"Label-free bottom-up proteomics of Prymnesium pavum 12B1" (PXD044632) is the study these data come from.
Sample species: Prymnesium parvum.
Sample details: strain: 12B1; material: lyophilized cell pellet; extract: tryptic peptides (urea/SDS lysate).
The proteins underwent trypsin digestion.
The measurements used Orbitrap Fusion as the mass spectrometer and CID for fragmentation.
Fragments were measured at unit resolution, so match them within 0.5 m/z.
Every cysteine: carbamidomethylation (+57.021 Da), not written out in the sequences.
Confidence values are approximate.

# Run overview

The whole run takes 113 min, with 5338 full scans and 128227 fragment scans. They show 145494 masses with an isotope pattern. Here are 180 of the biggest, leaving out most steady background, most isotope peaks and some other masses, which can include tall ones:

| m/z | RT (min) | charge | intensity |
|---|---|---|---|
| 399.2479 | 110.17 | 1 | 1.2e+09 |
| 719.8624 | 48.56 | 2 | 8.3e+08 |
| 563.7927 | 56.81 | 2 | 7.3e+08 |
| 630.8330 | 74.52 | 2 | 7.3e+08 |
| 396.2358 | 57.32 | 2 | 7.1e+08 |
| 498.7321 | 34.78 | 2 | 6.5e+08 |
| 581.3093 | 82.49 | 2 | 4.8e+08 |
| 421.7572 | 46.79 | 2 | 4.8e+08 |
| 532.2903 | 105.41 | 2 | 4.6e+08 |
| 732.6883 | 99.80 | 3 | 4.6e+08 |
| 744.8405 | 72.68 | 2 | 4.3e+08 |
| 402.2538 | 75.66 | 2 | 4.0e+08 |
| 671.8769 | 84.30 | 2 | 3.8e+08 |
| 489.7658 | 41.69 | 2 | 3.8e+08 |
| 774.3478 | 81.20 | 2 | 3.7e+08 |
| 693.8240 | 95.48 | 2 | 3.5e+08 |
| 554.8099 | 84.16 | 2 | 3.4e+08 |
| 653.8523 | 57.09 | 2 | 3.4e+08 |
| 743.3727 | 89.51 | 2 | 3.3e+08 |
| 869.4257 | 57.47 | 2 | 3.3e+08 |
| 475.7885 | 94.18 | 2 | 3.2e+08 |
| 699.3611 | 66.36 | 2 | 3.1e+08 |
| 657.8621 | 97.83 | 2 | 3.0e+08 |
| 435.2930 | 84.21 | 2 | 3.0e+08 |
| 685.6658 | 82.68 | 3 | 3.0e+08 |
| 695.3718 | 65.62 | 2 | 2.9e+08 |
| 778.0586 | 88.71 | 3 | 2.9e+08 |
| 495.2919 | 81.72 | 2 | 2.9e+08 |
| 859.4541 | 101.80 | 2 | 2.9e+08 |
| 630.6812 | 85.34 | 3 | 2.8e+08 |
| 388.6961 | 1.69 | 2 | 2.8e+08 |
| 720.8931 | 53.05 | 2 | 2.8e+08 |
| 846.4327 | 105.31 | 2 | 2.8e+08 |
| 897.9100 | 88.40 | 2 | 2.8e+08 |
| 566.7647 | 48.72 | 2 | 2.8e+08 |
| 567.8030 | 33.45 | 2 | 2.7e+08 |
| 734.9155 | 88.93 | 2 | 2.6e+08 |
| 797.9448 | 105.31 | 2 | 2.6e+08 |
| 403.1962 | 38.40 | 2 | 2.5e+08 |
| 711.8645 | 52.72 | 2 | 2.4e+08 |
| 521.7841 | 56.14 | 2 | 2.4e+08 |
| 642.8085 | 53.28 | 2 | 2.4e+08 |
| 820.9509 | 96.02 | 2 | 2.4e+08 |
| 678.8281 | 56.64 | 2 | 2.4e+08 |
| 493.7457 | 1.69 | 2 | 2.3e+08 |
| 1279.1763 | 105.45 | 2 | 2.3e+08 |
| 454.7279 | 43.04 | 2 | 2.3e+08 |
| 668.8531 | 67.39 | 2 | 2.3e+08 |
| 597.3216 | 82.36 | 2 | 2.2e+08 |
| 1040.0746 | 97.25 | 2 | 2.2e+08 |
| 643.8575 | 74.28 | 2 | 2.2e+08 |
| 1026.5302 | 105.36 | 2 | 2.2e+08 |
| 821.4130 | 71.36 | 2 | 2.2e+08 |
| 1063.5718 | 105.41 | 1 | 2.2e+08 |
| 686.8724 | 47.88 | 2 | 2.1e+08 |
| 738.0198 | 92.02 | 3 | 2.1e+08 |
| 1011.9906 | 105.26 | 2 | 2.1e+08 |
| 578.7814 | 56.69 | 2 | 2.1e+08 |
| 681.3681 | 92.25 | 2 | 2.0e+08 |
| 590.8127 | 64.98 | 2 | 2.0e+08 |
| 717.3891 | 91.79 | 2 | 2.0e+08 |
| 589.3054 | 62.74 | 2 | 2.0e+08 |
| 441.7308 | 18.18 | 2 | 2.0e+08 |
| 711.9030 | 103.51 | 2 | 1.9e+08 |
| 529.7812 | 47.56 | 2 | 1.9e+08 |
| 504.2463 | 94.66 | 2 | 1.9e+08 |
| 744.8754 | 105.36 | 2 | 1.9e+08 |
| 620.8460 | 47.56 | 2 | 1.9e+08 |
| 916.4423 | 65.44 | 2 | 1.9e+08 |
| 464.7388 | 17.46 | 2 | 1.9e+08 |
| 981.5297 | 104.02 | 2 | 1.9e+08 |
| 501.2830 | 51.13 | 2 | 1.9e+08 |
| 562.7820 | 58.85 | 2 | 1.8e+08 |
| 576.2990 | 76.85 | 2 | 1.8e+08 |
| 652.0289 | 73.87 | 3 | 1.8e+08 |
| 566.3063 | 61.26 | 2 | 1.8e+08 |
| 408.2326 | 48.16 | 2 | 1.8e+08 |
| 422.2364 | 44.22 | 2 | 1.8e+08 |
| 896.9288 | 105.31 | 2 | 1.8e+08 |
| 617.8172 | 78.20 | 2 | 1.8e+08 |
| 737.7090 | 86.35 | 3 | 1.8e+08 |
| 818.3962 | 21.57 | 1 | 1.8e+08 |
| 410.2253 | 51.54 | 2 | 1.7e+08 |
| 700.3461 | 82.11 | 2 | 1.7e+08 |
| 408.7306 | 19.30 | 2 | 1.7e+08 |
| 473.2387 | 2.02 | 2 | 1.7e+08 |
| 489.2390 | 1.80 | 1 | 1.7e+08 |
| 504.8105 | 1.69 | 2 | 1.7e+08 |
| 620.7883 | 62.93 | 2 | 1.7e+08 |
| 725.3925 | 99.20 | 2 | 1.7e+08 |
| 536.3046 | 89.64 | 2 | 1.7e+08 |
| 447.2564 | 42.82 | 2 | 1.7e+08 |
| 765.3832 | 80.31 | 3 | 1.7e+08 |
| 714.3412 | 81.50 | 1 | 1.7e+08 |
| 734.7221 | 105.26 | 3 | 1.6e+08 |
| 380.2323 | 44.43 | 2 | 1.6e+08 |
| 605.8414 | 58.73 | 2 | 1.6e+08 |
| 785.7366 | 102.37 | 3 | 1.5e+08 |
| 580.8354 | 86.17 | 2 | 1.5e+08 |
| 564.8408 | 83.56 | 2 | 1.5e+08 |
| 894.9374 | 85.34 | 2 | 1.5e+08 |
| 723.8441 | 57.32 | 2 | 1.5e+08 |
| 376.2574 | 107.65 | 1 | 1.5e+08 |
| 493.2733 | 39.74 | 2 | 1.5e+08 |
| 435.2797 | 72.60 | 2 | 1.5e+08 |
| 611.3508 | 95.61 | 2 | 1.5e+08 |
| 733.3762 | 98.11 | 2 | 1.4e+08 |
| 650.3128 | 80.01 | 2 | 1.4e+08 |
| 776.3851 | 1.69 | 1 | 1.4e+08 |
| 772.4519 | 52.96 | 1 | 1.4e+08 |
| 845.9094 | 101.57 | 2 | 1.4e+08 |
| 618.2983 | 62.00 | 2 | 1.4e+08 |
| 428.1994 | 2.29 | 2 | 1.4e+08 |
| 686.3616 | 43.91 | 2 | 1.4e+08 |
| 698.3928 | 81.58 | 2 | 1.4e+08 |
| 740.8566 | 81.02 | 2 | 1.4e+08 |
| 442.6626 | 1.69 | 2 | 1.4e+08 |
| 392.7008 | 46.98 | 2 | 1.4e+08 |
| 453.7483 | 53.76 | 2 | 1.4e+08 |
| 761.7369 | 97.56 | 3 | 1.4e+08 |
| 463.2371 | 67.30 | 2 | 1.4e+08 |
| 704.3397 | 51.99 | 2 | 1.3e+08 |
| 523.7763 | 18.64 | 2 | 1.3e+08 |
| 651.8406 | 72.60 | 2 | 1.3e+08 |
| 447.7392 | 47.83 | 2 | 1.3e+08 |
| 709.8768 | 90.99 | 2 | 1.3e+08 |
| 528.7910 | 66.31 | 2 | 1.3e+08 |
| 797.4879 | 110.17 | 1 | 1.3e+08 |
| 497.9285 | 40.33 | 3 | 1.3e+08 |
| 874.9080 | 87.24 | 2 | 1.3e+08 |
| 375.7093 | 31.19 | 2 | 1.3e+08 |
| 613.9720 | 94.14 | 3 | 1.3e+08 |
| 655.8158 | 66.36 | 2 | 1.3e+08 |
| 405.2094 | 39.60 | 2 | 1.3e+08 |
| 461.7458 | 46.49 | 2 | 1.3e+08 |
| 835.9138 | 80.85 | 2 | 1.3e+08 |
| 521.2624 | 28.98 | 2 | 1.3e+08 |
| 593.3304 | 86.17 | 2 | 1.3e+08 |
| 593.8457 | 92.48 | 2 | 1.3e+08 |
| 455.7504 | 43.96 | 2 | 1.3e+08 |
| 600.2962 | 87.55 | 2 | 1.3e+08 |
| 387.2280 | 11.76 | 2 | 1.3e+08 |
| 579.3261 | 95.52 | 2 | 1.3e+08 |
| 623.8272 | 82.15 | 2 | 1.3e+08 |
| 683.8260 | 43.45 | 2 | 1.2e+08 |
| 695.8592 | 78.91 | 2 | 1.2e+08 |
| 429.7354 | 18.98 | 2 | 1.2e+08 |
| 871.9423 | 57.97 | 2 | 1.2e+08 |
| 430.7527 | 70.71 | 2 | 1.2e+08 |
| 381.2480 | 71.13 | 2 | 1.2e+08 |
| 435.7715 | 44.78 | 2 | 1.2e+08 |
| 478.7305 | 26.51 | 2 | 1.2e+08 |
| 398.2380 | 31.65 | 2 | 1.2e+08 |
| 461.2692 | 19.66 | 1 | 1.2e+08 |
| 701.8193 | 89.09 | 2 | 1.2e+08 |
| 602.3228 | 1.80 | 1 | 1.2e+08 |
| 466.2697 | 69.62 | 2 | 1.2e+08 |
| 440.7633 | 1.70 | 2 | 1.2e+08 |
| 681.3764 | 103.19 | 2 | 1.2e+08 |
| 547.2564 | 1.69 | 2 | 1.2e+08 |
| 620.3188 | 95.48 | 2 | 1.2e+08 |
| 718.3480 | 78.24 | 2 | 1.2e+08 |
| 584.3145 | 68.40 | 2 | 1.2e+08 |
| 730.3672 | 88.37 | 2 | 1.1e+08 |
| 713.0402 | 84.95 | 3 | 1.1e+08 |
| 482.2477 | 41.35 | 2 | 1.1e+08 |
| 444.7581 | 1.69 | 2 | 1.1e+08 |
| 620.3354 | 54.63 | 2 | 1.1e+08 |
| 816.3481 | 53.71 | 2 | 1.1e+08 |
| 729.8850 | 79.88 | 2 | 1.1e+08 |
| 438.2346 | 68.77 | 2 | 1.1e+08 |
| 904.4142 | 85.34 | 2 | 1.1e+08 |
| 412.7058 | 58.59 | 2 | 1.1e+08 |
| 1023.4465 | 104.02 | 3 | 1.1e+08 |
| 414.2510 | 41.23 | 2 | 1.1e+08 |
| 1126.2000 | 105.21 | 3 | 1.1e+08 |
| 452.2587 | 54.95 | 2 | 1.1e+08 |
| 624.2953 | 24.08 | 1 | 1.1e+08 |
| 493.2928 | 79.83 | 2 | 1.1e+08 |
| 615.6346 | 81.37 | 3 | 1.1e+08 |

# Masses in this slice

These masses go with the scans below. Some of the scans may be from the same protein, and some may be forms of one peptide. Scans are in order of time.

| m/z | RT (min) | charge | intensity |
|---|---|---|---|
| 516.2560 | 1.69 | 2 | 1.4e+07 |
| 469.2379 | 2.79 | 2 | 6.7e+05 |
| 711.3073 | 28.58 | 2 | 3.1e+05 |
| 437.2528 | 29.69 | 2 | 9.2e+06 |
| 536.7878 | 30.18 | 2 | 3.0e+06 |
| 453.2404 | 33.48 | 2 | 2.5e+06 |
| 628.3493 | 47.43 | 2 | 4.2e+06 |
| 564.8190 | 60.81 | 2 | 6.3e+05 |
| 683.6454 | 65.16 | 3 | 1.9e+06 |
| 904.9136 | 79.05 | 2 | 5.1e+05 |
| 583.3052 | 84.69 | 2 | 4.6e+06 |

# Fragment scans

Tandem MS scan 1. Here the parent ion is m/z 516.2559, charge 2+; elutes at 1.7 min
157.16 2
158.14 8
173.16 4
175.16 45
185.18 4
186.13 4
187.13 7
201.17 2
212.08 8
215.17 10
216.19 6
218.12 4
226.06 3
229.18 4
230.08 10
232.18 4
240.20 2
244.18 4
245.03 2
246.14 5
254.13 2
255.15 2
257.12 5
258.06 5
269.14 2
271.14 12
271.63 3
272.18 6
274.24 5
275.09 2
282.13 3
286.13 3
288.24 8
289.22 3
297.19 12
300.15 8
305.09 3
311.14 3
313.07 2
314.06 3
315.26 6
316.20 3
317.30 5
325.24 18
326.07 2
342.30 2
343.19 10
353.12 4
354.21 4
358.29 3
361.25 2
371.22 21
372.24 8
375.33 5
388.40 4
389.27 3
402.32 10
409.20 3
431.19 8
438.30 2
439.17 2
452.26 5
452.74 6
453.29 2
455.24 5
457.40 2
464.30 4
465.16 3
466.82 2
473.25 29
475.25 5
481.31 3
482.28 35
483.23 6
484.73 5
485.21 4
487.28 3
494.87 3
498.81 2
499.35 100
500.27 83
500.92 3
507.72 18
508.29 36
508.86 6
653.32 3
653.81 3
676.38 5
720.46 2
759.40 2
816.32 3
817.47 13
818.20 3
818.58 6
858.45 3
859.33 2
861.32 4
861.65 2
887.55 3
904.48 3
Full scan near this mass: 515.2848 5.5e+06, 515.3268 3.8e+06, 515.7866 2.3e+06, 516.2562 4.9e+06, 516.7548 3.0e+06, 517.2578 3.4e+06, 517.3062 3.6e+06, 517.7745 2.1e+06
Proposed peptide: unidentified

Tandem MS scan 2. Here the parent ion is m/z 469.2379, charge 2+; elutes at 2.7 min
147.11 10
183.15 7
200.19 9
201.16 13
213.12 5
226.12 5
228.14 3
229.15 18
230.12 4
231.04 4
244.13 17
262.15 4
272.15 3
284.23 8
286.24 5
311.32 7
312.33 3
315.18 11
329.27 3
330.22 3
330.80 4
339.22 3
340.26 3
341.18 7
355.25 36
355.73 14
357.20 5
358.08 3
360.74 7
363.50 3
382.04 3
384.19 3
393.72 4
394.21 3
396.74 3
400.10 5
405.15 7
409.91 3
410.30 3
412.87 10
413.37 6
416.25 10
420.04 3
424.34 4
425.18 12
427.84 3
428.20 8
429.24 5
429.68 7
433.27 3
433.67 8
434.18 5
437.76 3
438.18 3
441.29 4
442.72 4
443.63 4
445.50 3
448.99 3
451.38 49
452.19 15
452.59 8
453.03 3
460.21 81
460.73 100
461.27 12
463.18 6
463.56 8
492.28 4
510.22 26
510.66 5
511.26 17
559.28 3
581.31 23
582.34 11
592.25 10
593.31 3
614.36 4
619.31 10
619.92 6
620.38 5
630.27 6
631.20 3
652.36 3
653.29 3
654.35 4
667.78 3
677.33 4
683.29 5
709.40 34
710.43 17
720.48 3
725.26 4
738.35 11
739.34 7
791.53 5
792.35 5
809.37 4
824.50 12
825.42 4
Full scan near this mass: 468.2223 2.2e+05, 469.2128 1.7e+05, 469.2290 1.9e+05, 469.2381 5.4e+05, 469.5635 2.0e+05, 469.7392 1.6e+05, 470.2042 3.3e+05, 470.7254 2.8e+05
Proposed peptide: IDGAAPEHK
Confidence: 99%
Source protein: Glutaredoxin (AB1Y20_012677, A0AB34ILA8)
Identified fragments: 147.11: y1 | 201.16: a2 | 229.15: b2 | 284.23: y2 | 286.24: b3 | 339.22: b4-H2O | 355.25: y7++ | 357.20: b4 | 410.30: b5-H2O | 412.87: y8++ | 428.20: b5 | 460.21: precursor-H2O++ | 492.28: y4-H2O | 510.22: y4 | 581.31: y5 | 582.34: y5 13C | 652.36: y6 | 654.35: b7 | 709.40: y7 | 710.43: y7 13C | 824.50: y8 | 825.42: y8 13C

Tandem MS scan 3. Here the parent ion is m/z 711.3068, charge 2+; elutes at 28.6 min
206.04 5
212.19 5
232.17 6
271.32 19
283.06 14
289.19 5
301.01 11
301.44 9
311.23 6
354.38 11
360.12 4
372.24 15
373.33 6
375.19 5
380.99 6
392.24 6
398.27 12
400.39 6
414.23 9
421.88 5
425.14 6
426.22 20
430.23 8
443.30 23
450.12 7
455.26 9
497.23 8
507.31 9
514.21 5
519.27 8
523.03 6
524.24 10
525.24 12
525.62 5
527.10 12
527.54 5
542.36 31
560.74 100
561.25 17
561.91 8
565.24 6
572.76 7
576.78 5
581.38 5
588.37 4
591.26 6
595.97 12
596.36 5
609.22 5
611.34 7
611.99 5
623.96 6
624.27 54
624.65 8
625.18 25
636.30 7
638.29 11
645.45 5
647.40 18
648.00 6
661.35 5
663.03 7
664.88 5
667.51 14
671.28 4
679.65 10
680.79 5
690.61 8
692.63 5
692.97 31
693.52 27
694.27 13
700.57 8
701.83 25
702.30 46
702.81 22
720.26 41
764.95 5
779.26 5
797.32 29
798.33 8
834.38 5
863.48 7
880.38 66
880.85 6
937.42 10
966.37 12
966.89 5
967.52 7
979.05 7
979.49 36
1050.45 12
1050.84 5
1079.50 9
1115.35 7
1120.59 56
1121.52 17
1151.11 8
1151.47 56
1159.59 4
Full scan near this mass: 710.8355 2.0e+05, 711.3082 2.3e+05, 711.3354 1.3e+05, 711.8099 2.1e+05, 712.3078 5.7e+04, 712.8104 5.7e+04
Proposed peptide: NGVTAVCPSNDCK
Confidence: 99%
Source protein: Cilia- and flagella-associated protein 52 (AB1Y20_020714, A0AB34JYV6)
Identified fragments: 271.32: b3 | 289.19: y2-H2O | 354.38: b4-H2O | 372.24: b4 | 425.14: b5-H2O | 426.22: b5-NH3 | 443.30: b5 | 519.27: y4-NH3 | 524.24: b6-H2O | 525.24: b6-NH3 | 542.36: b6 | 720.26: y6 | 880.38: y7 | 979.49: y8 | 1050.45: y9 | 1151.47: y10

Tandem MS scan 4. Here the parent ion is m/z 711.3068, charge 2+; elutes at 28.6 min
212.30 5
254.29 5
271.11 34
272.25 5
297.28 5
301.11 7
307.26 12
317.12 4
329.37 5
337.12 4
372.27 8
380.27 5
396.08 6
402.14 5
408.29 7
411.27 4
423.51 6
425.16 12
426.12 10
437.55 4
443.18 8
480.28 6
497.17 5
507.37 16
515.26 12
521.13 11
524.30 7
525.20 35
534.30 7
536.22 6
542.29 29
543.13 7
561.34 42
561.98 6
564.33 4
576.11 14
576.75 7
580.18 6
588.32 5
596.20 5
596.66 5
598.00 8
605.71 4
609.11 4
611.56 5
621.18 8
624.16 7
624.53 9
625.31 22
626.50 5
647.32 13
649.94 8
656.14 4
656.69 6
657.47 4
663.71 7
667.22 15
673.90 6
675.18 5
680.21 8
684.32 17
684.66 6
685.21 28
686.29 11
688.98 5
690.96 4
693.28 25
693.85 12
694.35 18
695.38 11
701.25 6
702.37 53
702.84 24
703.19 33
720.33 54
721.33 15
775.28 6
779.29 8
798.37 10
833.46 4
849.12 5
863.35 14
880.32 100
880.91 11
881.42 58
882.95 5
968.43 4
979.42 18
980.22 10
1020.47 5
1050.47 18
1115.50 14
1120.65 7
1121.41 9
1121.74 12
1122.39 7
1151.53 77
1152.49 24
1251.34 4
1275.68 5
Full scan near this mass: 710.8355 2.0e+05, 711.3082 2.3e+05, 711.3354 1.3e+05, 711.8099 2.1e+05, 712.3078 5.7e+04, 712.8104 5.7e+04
Same precursor as scan 3 and at about the same time. Shared peaks include scan 3's b4, b5, b6, y6, y7, y8, y9 and y10.
Proposed peptide: NGVTAVCPSNDCK
Confidence: 99%
Source protein: Cilia- and flagella-associated protein 52 (AB1Y20_020714, A0AB34JYV6)
Identified fragments: 271.11: b3 | 307.26: y2 | 372.27: b4 | 425.16: b5-H2O | 443.18: b5 | 524.30: b6-H2O | 536.22: y4 | 542.29: b6 | 543.13: b6 13C | 684.32: b7-H2O | 720.33: y6 | 721.33: y6 13C | 863.35: y7-NH3 | 880.32: y7 | 979.42: y8 | 1050.47: y9 | 1115.50: b11 | 1151.53: y10 | 1152.49: y10 13C | 1275.68: b12

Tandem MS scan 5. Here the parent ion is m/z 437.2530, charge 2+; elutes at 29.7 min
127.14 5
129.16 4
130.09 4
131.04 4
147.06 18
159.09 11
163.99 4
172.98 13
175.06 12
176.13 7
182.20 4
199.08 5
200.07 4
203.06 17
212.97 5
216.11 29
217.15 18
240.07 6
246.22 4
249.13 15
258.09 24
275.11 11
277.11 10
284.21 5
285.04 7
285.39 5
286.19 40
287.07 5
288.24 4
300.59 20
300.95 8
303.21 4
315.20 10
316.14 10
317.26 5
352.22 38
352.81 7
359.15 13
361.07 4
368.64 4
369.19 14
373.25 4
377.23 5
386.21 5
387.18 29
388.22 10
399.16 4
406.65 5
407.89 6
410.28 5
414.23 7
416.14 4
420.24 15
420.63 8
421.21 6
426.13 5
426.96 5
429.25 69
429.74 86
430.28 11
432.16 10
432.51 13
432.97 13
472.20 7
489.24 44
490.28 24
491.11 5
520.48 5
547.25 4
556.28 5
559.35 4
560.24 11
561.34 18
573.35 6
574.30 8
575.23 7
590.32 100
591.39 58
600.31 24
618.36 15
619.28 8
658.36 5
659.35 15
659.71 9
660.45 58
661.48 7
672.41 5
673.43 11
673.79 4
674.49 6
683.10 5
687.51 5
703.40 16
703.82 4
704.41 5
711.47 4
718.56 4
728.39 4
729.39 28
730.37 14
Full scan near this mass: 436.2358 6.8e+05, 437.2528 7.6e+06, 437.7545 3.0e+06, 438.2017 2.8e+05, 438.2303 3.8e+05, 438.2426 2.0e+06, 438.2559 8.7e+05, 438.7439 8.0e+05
Proposed peptide: AEVEGLKK
Confidence: 55%
Close rivals: LGLGTDGLK (prob. 10%); none of these (prob. 35%)
More than one peptide fits the precursor and some of the fragments.
Source protein: Centromere protein J C-terminal domain-containing protein (AB1Y20_002390, A0AB34J8Z6), if the peptide is right
Identified fragments (best match): 147.06: y1 | 275.11: y2 | 429.25: b4 | 574.30: y5 | 673.43: y6

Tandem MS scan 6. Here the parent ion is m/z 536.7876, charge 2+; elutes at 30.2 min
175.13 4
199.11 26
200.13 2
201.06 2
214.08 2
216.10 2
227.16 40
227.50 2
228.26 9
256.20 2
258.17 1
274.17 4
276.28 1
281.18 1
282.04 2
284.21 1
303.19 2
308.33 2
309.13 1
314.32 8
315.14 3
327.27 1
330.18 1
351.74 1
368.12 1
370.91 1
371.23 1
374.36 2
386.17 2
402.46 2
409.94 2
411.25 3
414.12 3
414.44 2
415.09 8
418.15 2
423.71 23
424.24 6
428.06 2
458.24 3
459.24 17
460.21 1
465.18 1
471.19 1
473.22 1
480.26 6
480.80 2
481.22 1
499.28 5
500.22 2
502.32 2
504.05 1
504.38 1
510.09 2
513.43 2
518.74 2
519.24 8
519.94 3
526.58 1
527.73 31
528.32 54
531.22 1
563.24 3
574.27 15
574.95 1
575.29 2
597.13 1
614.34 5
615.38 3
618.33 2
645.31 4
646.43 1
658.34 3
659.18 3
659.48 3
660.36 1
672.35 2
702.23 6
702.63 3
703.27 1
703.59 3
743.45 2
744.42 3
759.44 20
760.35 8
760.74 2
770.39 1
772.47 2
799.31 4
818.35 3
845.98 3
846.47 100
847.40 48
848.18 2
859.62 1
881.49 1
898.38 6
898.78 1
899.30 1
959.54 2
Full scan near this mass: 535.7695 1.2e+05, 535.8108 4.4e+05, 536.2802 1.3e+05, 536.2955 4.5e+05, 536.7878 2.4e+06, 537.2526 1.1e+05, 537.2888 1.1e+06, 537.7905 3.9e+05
Proposed peptide: ILSGGADGQVR
Confidence: 99%
Source protein: Cilia- and flagella-associated protein 52 (AB1Y20_020714, A0AB34JYV6)
Identified fragments: 175.13: y1 | 199.11: a2 | 227.16: b2 | 274.17: y2 | 423.71: y9++ | 459.24: y4 | 460.21: y4 13C | 480.26: y10++ | 499.28: b6 | 500.22: b6 13C | 527.73: precursor-H2O++ | 574.27: y5 | 614.34: b7 | 645.31: y6 | 646.43: y6 13C | 759.44: y8 | 760.35: y8 13C | 799.31: b9 | 846.47: y9 | 847.40: y9 13C | 898.38: b10

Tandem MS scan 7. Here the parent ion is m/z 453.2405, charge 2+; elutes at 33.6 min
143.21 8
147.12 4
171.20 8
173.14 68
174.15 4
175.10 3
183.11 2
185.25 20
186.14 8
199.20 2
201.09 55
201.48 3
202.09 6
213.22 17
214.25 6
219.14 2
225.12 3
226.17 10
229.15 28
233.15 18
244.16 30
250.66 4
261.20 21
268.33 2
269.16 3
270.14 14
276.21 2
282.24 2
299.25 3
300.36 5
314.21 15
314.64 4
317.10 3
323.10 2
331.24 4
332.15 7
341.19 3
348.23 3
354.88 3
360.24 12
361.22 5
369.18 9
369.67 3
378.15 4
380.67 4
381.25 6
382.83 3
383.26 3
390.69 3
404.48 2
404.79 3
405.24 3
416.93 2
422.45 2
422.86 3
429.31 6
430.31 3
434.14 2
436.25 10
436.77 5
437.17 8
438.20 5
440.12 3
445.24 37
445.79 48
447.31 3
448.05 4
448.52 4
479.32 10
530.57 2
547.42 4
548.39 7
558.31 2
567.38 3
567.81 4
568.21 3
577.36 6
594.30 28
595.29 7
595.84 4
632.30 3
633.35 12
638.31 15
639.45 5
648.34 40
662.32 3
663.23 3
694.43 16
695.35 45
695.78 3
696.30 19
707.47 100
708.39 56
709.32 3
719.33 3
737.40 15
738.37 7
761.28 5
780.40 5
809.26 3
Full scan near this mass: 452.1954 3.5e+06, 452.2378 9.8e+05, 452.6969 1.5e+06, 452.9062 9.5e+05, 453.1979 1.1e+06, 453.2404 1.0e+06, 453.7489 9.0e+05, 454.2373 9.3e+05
Proposed peptide: no reliable match

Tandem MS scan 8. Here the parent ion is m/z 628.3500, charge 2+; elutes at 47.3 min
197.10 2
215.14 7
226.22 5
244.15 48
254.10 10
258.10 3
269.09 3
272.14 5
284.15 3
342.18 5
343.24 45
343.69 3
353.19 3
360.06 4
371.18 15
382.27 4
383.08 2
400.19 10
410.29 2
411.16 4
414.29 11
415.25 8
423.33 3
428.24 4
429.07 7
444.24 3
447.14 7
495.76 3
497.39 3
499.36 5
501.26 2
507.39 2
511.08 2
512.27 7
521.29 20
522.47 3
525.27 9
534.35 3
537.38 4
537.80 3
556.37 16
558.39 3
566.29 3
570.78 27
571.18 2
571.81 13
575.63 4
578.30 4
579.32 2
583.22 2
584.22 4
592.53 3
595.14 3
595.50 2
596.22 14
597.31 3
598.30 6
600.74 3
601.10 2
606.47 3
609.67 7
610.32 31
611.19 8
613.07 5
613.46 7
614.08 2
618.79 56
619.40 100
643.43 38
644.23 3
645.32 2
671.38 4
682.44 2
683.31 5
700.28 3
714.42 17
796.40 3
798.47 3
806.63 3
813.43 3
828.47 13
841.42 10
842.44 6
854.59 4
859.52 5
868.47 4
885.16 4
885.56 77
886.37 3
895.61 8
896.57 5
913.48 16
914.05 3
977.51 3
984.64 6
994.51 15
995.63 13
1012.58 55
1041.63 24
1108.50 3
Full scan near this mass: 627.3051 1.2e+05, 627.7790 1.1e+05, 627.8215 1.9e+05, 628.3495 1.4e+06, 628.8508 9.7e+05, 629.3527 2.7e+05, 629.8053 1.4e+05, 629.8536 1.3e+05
Proposed peptide: LTGVGNASGGVVPK
Confidence: 99%
Source protein: Cilia- and flagella-associated protein 52 (AB1Y20_020714, A0AB34JYV6)
Identified fragments: 197.10: b2-H2O | 215.14: b2 | 244.15: y2 or a3 | 254.10: b3-H2O | 272.14: b3 | 343.24: y3 | 353.19: b4-H2O | 371.18: b4 | 400.19: a5 | 410.29: b5-H2O | 428.24: b5 | 499.36: y5 | 521.29: y12++ | 525.27: b6-NH3 | 556.37: y6 | 596.22: b7-NH3 | 597.31: b7-NH3 13C | 613.46: b7 | 619.40: precursor-H2O++ | 643.43: y7 | 682.44: b8-H2O | 683.31: b8-NH3 | 700.28: b8 | 714.42: y8 | 796.40: b10-H2O | 828.47: y9 | 868.47: y10-NH3 | 885.56: y10 | 886.37: y10 13C | 913.48: b11 | 994.51: b12-H2O | 1012.58: b12 | 1041.63: y12

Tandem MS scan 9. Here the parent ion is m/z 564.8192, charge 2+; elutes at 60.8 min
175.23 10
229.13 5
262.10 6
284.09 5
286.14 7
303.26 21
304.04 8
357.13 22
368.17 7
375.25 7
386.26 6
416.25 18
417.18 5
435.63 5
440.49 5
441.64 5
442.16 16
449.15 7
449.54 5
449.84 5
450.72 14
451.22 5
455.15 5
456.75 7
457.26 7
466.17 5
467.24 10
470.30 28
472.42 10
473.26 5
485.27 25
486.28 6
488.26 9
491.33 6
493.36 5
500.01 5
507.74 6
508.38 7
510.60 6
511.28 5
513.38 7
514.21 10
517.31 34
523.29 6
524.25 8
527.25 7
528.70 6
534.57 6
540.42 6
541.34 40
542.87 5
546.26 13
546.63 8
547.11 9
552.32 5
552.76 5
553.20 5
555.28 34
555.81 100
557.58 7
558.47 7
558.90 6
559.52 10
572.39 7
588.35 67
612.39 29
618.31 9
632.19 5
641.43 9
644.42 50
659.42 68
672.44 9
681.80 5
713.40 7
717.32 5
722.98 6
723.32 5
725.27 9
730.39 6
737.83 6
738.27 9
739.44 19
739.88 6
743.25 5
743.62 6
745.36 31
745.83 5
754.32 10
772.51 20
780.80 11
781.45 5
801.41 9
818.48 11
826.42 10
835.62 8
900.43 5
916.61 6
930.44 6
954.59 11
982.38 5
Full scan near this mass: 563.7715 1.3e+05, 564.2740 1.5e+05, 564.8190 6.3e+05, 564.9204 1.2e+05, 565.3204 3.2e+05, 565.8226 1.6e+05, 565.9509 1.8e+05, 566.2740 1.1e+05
Proposed peptide: LDQLAATLQR
Confidence: 99%
Source protein: Ketoreductase domain-containing protein (AB1Y20_016417, A0AB34IF78)
Identified fragments: 175.23: y1 | 229.13: b2 | 286.14: y2-NH3 | 303.26: y2 | 357.13: b3 | 416.25: y3 | 417.18: y3 13C | 450.72: y8++ | 470.30: b4 | 513.38: a5 | 517.31: y4 | 523.29: b5-H2O | 541.34: b5 | 555.81: precursor-H2O++ | 588.35: y5 | 612.39: b6 | 641.43: y6-H2O | 659.42: y6 | 713.40: b7 | 772.51: y7 | 826.42: b8 | 954.59: b9

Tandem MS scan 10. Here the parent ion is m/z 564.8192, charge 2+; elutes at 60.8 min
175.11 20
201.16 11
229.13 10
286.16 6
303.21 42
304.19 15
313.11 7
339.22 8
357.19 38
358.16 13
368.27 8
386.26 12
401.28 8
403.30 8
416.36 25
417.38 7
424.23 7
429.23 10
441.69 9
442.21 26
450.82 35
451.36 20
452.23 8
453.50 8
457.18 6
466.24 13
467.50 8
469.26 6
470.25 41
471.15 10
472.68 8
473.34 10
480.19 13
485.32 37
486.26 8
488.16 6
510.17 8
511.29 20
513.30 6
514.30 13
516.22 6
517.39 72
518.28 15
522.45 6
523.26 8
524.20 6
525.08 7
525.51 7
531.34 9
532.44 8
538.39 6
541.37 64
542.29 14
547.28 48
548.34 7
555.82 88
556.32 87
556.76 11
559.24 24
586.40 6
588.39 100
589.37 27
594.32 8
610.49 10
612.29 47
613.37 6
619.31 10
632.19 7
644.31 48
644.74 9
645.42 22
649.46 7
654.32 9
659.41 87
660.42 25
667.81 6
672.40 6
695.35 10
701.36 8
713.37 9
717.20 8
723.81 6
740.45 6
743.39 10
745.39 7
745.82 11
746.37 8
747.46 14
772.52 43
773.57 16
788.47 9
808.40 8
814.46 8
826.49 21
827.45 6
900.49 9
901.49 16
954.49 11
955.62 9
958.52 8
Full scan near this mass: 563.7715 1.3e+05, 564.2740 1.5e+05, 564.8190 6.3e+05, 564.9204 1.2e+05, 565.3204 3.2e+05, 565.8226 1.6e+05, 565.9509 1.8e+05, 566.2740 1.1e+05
The same precursor as scan 9 and at about the same time. The peaks in common include scan 9's y1, y2, y3, y4, y5, y6, y7 and y8++.
Proposed peptide: LDQLAATLQR
Confidence: 99%
Source protein: Ketoreductase domain-containing protein (AB1Y20_016417, A0AB34IF78)
Identified fragments: 175.11: y1 | 201.16: a2 | 229.13: b2 | 303.21: y2 | 339.22: b3-H2O | 357.19: b3 | 358.16: b3 13C | 416.36: y3 | 417.38: y3 13C | 450.82: y8++ | 470.25: b4 | 471.15: b4 13C | 513.30: a5 | 517.39: y4 | 518.28: y4 13C | 523.26: b5-H2O | 541.37: b5 | 542.29: b5 13C | 555.82: precursor-H2O++ | 588.39: y5 | 589.37: y5 13C | 594.32: b6-H2O | 612.29: b6 | 613.37: b6 13C | 659.41: y6 | 660.42: y6 13C | 695.35: b7-H2O | 713.37: b7 | 772.52: y7 | 773.57: y7 13C | 808.40: b8-H2O | 826.49: b8 | 827.45: b8 13C | 900.49: y8 | 954.49: b9

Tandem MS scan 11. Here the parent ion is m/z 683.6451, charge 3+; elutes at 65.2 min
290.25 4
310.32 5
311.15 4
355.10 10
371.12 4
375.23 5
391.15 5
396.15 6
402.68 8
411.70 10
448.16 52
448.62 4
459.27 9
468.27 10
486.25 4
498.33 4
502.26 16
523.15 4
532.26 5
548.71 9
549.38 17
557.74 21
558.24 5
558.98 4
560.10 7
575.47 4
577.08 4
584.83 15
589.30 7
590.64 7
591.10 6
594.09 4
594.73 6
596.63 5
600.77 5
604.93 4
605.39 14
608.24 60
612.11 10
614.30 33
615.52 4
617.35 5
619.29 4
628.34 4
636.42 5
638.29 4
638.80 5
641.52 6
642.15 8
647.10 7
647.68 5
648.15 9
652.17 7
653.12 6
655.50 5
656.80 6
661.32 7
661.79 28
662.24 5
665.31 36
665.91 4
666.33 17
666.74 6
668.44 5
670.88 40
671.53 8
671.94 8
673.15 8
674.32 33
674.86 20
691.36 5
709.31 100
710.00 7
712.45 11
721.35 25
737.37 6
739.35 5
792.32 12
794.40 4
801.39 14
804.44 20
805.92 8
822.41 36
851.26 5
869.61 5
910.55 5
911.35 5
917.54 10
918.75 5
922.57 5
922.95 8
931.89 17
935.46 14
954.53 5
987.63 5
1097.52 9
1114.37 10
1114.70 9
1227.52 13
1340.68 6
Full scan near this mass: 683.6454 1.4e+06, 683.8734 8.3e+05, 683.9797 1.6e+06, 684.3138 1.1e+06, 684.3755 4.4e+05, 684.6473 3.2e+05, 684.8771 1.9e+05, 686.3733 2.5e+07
Proposed peptide: SVAYHPDESQLLTCGTDR
Confidence: 99%
Source protein: Cilia- and flagella-associated protein 52 (AB1Y20_020714, A0AB34JYV6)
Identified fragments: 290.25: y2 | 355.10: y6++ | 391.15: y3 | 411.70: y7++ | 448.16: y4 | 468.27: y8++ | 532.26: y9++ | 548.71: b10-H2O++ | 557.74: b10++ | 558.24: b5 | 605.39: b11-H2O++ | 608.24: y5 | 614.30: b11++ | 661.79: b12-H2O++ | 670.88: b12++ | 709.31: y6 | 712.45: b13-H2O++ | 721.35: b13++ | 792.32: b14-H2O++ | 801.39: b14++ | 804.44: y7-H2O | 805.92: y14-H2O++ | 822.41: y7 | 917.54: y8-H2O | 922.95: y16-H2O++ | 931.89: y16++ | 935.46: y8 | 1114.37: b10 | 1227.52: b11 | 1340.68: b12

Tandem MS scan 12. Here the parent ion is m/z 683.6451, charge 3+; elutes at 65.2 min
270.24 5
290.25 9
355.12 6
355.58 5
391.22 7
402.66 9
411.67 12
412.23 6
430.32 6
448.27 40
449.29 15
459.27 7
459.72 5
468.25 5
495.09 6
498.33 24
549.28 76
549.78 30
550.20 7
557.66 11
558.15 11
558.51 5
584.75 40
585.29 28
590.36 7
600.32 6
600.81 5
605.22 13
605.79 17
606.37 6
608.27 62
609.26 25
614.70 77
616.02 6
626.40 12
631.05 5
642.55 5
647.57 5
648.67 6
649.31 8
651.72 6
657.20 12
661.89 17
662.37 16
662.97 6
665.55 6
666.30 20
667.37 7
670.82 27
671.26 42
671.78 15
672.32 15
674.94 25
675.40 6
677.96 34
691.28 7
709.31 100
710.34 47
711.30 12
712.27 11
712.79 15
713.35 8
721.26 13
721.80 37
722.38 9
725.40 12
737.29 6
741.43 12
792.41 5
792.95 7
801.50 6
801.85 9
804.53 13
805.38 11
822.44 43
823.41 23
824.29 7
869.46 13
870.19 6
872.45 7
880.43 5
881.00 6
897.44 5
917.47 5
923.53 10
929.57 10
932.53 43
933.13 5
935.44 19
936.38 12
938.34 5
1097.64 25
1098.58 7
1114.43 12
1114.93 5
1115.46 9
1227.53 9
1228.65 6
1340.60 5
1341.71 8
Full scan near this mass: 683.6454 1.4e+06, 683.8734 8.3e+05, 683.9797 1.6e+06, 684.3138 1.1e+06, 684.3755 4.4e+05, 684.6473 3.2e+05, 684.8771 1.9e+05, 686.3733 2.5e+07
The same precursor as scan 11 and at about the same time. The peaks in common include scan 11's y2, y3, y4, y5, y6, y7, y8 and y8++.
Proposed peptide: SVAYHPDESQLLTCGTDR
Confidence: 99%
Source protein: Cilia- and flagella-associated protein 52 (AB1Y20_020714, A0AB34JYV6)
Identified fragments: 290.25: y2 | 391.22: y3 | 430.32: y4-H2O | 448.27: y4 | 449.29: y4 13C | 468.25: y8++ | 557.66: b10++ | 608.27: y5 | 609.26: y5 13C | 614.70: b11++ | 661.89: b12-H2O++ | 671.26: b12++ | 677.96: precursor-H2O+++ | 691.28: y6-H2O | 709.31: y6 | 710.34: y6 13C | 721.80: b13++ | 792.41: b14-H2O++ | 801.85: b14++ | 822.44: y7 | 823.41: y7 13C | 880.43: b16++ | 917.47: y8-H2O | 935.44: y8 | 936.38: y8 13C | 1114.43: b10 | 1227.53: b11 | 1228.65: b11 13C | 1340.60: b12

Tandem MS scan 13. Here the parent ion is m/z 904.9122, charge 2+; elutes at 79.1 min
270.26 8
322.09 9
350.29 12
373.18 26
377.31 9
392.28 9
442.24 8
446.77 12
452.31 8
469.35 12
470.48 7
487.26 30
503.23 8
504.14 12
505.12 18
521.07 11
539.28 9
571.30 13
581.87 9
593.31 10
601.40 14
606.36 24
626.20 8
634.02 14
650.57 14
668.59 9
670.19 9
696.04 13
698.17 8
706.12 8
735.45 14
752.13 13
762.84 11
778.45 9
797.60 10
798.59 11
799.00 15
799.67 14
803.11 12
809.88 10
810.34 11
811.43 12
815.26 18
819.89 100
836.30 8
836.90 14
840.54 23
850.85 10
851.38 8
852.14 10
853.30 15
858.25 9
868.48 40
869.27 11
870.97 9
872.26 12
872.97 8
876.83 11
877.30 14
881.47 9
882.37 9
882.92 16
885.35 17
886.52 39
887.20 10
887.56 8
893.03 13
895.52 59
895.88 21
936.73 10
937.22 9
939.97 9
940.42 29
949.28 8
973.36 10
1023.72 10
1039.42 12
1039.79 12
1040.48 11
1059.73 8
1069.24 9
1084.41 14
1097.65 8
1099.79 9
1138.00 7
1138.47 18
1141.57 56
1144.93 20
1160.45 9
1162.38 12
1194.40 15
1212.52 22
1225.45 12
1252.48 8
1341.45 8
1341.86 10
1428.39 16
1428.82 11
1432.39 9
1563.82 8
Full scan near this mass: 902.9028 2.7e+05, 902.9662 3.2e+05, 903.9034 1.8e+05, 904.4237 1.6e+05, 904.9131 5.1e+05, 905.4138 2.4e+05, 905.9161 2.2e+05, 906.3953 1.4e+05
Proposed peptide: GLPLSEAGDSFETQSDR
Confidence: 99%
Source protein: TRPM SLOG domain-containing protein (AB1Y20_002054, A0AB34J7U3)
Identified fragments: 377.31: y3 | 487.26: y4-H2O | 505.12: y4 | 571.30: y10++ | 606.36: y5 | 668.59: b7 | 735.45: y6 | 819.89: y15++ | 840.54: b9 | 882.37: y7 | 895.52: precursor-H2O++ | 1084.41: y9 | 1141.57: y10 | 1212.52: y11 | 1341.45: y12 | 1428.82: y13

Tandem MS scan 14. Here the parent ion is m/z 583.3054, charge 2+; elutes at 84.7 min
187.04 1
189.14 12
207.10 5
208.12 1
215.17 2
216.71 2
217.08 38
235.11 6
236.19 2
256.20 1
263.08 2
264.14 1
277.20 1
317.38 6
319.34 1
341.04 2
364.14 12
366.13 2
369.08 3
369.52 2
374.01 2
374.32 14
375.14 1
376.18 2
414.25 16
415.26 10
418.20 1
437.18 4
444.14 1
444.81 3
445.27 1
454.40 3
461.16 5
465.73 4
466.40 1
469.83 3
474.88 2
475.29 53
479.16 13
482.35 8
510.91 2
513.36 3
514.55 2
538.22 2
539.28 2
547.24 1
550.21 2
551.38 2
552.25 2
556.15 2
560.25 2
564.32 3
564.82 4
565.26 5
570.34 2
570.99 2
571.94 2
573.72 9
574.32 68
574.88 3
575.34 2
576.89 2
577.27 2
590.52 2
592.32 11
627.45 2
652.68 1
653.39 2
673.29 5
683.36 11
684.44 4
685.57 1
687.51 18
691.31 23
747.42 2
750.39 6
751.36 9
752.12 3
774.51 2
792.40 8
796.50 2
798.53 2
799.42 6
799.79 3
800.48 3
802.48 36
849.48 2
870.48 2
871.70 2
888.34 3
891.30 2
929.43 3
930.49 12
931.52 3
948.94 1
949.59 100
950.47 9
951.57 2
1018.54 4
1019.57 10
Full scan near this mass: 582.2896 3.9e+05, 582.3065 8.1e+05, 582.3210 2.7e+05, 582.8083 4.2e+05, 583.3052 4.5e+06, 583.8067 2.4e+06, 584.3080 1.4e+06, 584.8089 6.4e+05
Proposed peptide: SEFDLVTGGIK
Confidence: 99%
Source protein: Cilia- and flagella-associated protein 52 (AB1Y20_020714, A0AB34JYV6)
Identified fragments: 189.14: a2 | 217.08: b2 | 317.38: y3 | 364.14: b3 | 374.32: y4 | 375.14: y4 13C | 461.16: b4-H2O | 475.29: y5 | 479.16: b4 | 564.32: a5 | 592.32: b5 | 673.29: b6-H2O | 687.51: y7 | 691.31: b6 | 792.40: b7 | 802.48: y8 | 888.34: b9-H2O | 949.59: y9 | 950.47: y9 13C | 1019.57: b10

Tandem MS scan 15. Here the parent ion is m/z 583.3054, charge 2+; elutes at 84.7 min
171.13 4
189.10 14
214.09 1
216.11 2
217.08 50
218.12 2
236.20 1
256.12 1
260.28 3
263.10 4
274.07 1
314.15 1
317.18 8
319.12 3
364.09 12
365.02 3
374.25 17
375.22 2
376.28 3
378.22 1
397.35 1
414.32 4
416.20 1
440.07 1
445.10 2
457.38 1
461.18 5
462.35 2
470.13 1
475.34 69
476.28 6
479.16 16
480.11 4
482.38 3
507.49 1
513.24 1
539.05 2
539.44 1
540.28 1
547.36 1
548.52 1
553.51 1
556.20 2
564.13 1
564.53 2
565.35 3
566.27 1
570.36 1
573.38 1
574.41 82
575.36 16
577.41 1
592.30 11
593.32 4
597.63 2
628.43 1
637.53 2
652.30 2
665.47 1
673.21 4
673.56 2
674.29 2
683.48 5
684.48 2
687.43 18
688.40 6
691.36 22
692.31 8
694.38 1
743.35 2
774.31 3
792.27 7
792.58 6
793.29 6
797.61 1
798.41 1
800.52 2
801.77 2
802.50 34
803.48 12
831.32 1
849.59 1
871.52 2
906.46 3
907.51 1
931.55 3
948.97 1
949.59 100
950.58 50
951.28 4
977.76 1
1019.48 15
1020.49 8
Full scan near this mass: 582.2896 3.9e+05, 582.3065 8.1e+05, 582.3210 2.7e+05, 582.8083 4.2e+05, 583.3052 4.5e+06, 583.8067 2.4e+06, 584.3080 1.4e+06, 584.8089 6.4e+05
Same precursor as scan 14 and at about the same time. The peaks in common include scan 14's b7, b10, y3, y4, y5, y7, y8 and y9.
Proposed peptide: SEFDLVTGGIK
Confidence: 99%
Source protein: Cilia- and flagella-associated protein 52 (AB1Y20_020714, A0AB34JYV6)
Identified fragments: 189.10: a2 | 217.08: b2 | 260.28: y2 | 317.18: y3 | 364.09: b3 | 365.02: b3 13C | 374.25: y4 | 375.22: y4 13C | 461.18: b4-H2O | 462.35: b4-H2O 13C | 475.34: y5 | 476.28: y5 13C | 479.16: b4 | 480.11: b4 13C | 592.30: b5 | 593.32: b5 13C | 687.43: y7 | 688.40: y7 13C | 691.36: b6 | 692.31: b6 13C | 774.31: b7-H2O | 792.27: b7 | 802.50: y8 | 803.48: y8 13C | 906.46: b9 | 907.51: b9 13C | 931.55: y9-H2O | 949.59: y9 | 950.58: y9 13C | 1019.48: b10 | 1020.49: b10 13C

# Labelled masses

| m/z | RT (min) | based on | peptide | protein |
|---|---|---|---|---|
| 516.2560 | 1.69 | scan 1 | no label | - |
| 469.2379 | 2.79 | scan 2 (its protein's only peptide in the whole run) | IDGAAPEHK | Glutaredoxin (A0AB34ILA8) (rests on one peptide) |
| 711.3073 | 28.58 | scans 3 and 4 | NGVTAVCPSNDCK | Cilia- and flagella-associated protein 52 (A0AB34JYV6) |
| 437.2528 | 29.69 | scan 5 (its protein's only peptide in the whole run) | AEVEGLKK (uncertain) | Centromere protein J C-terminal domain-containing protein (A0AB34J8Z6), if the peptide is right (rests on one peptide) |
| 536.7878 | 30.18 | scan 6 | ILSGGADGQVR | Cilia- and flagella-associated protein 52 (A0AB34JYV6) |
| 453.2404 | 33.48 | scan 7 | no label | - |
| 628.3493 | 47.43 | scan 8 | LTGVGNASGGVVPK | Cilia- and flagella-associated protein 52 (A0AB34JYV6) |
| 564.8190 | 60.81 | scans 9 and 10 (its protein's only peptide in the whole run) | LDQLAATLQR | Ketoreductase domain-containing protein (A0AB34IF78) (rests on one peptide) |
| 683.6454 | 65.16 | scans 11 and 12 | SVAYHPDESQLLTCGTDR | Cilia- and flagella-associated protein 52 (A0AB34JYV6) |
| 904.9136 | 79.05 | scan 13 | GLPLSEAGDSFETQSDR | TRPM SLOG domain-containing protein (A0AB34J7U3) |
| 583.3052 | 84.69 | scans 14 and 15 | SEFDLVTGGIK | Cilia- and flagella-associated protein 52 (A0AB34JYV6) |

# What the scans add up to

- Scans 3, 4, 6, 8, 11, 12, 14 and 15: 5 peptides of Cilia- and flagella-associated protein 52 (AB1Y20_020714, A0AB34JYV6). These scans cover residues 165-175, 411-437, 439-449 and 517-534 of its 633 residues.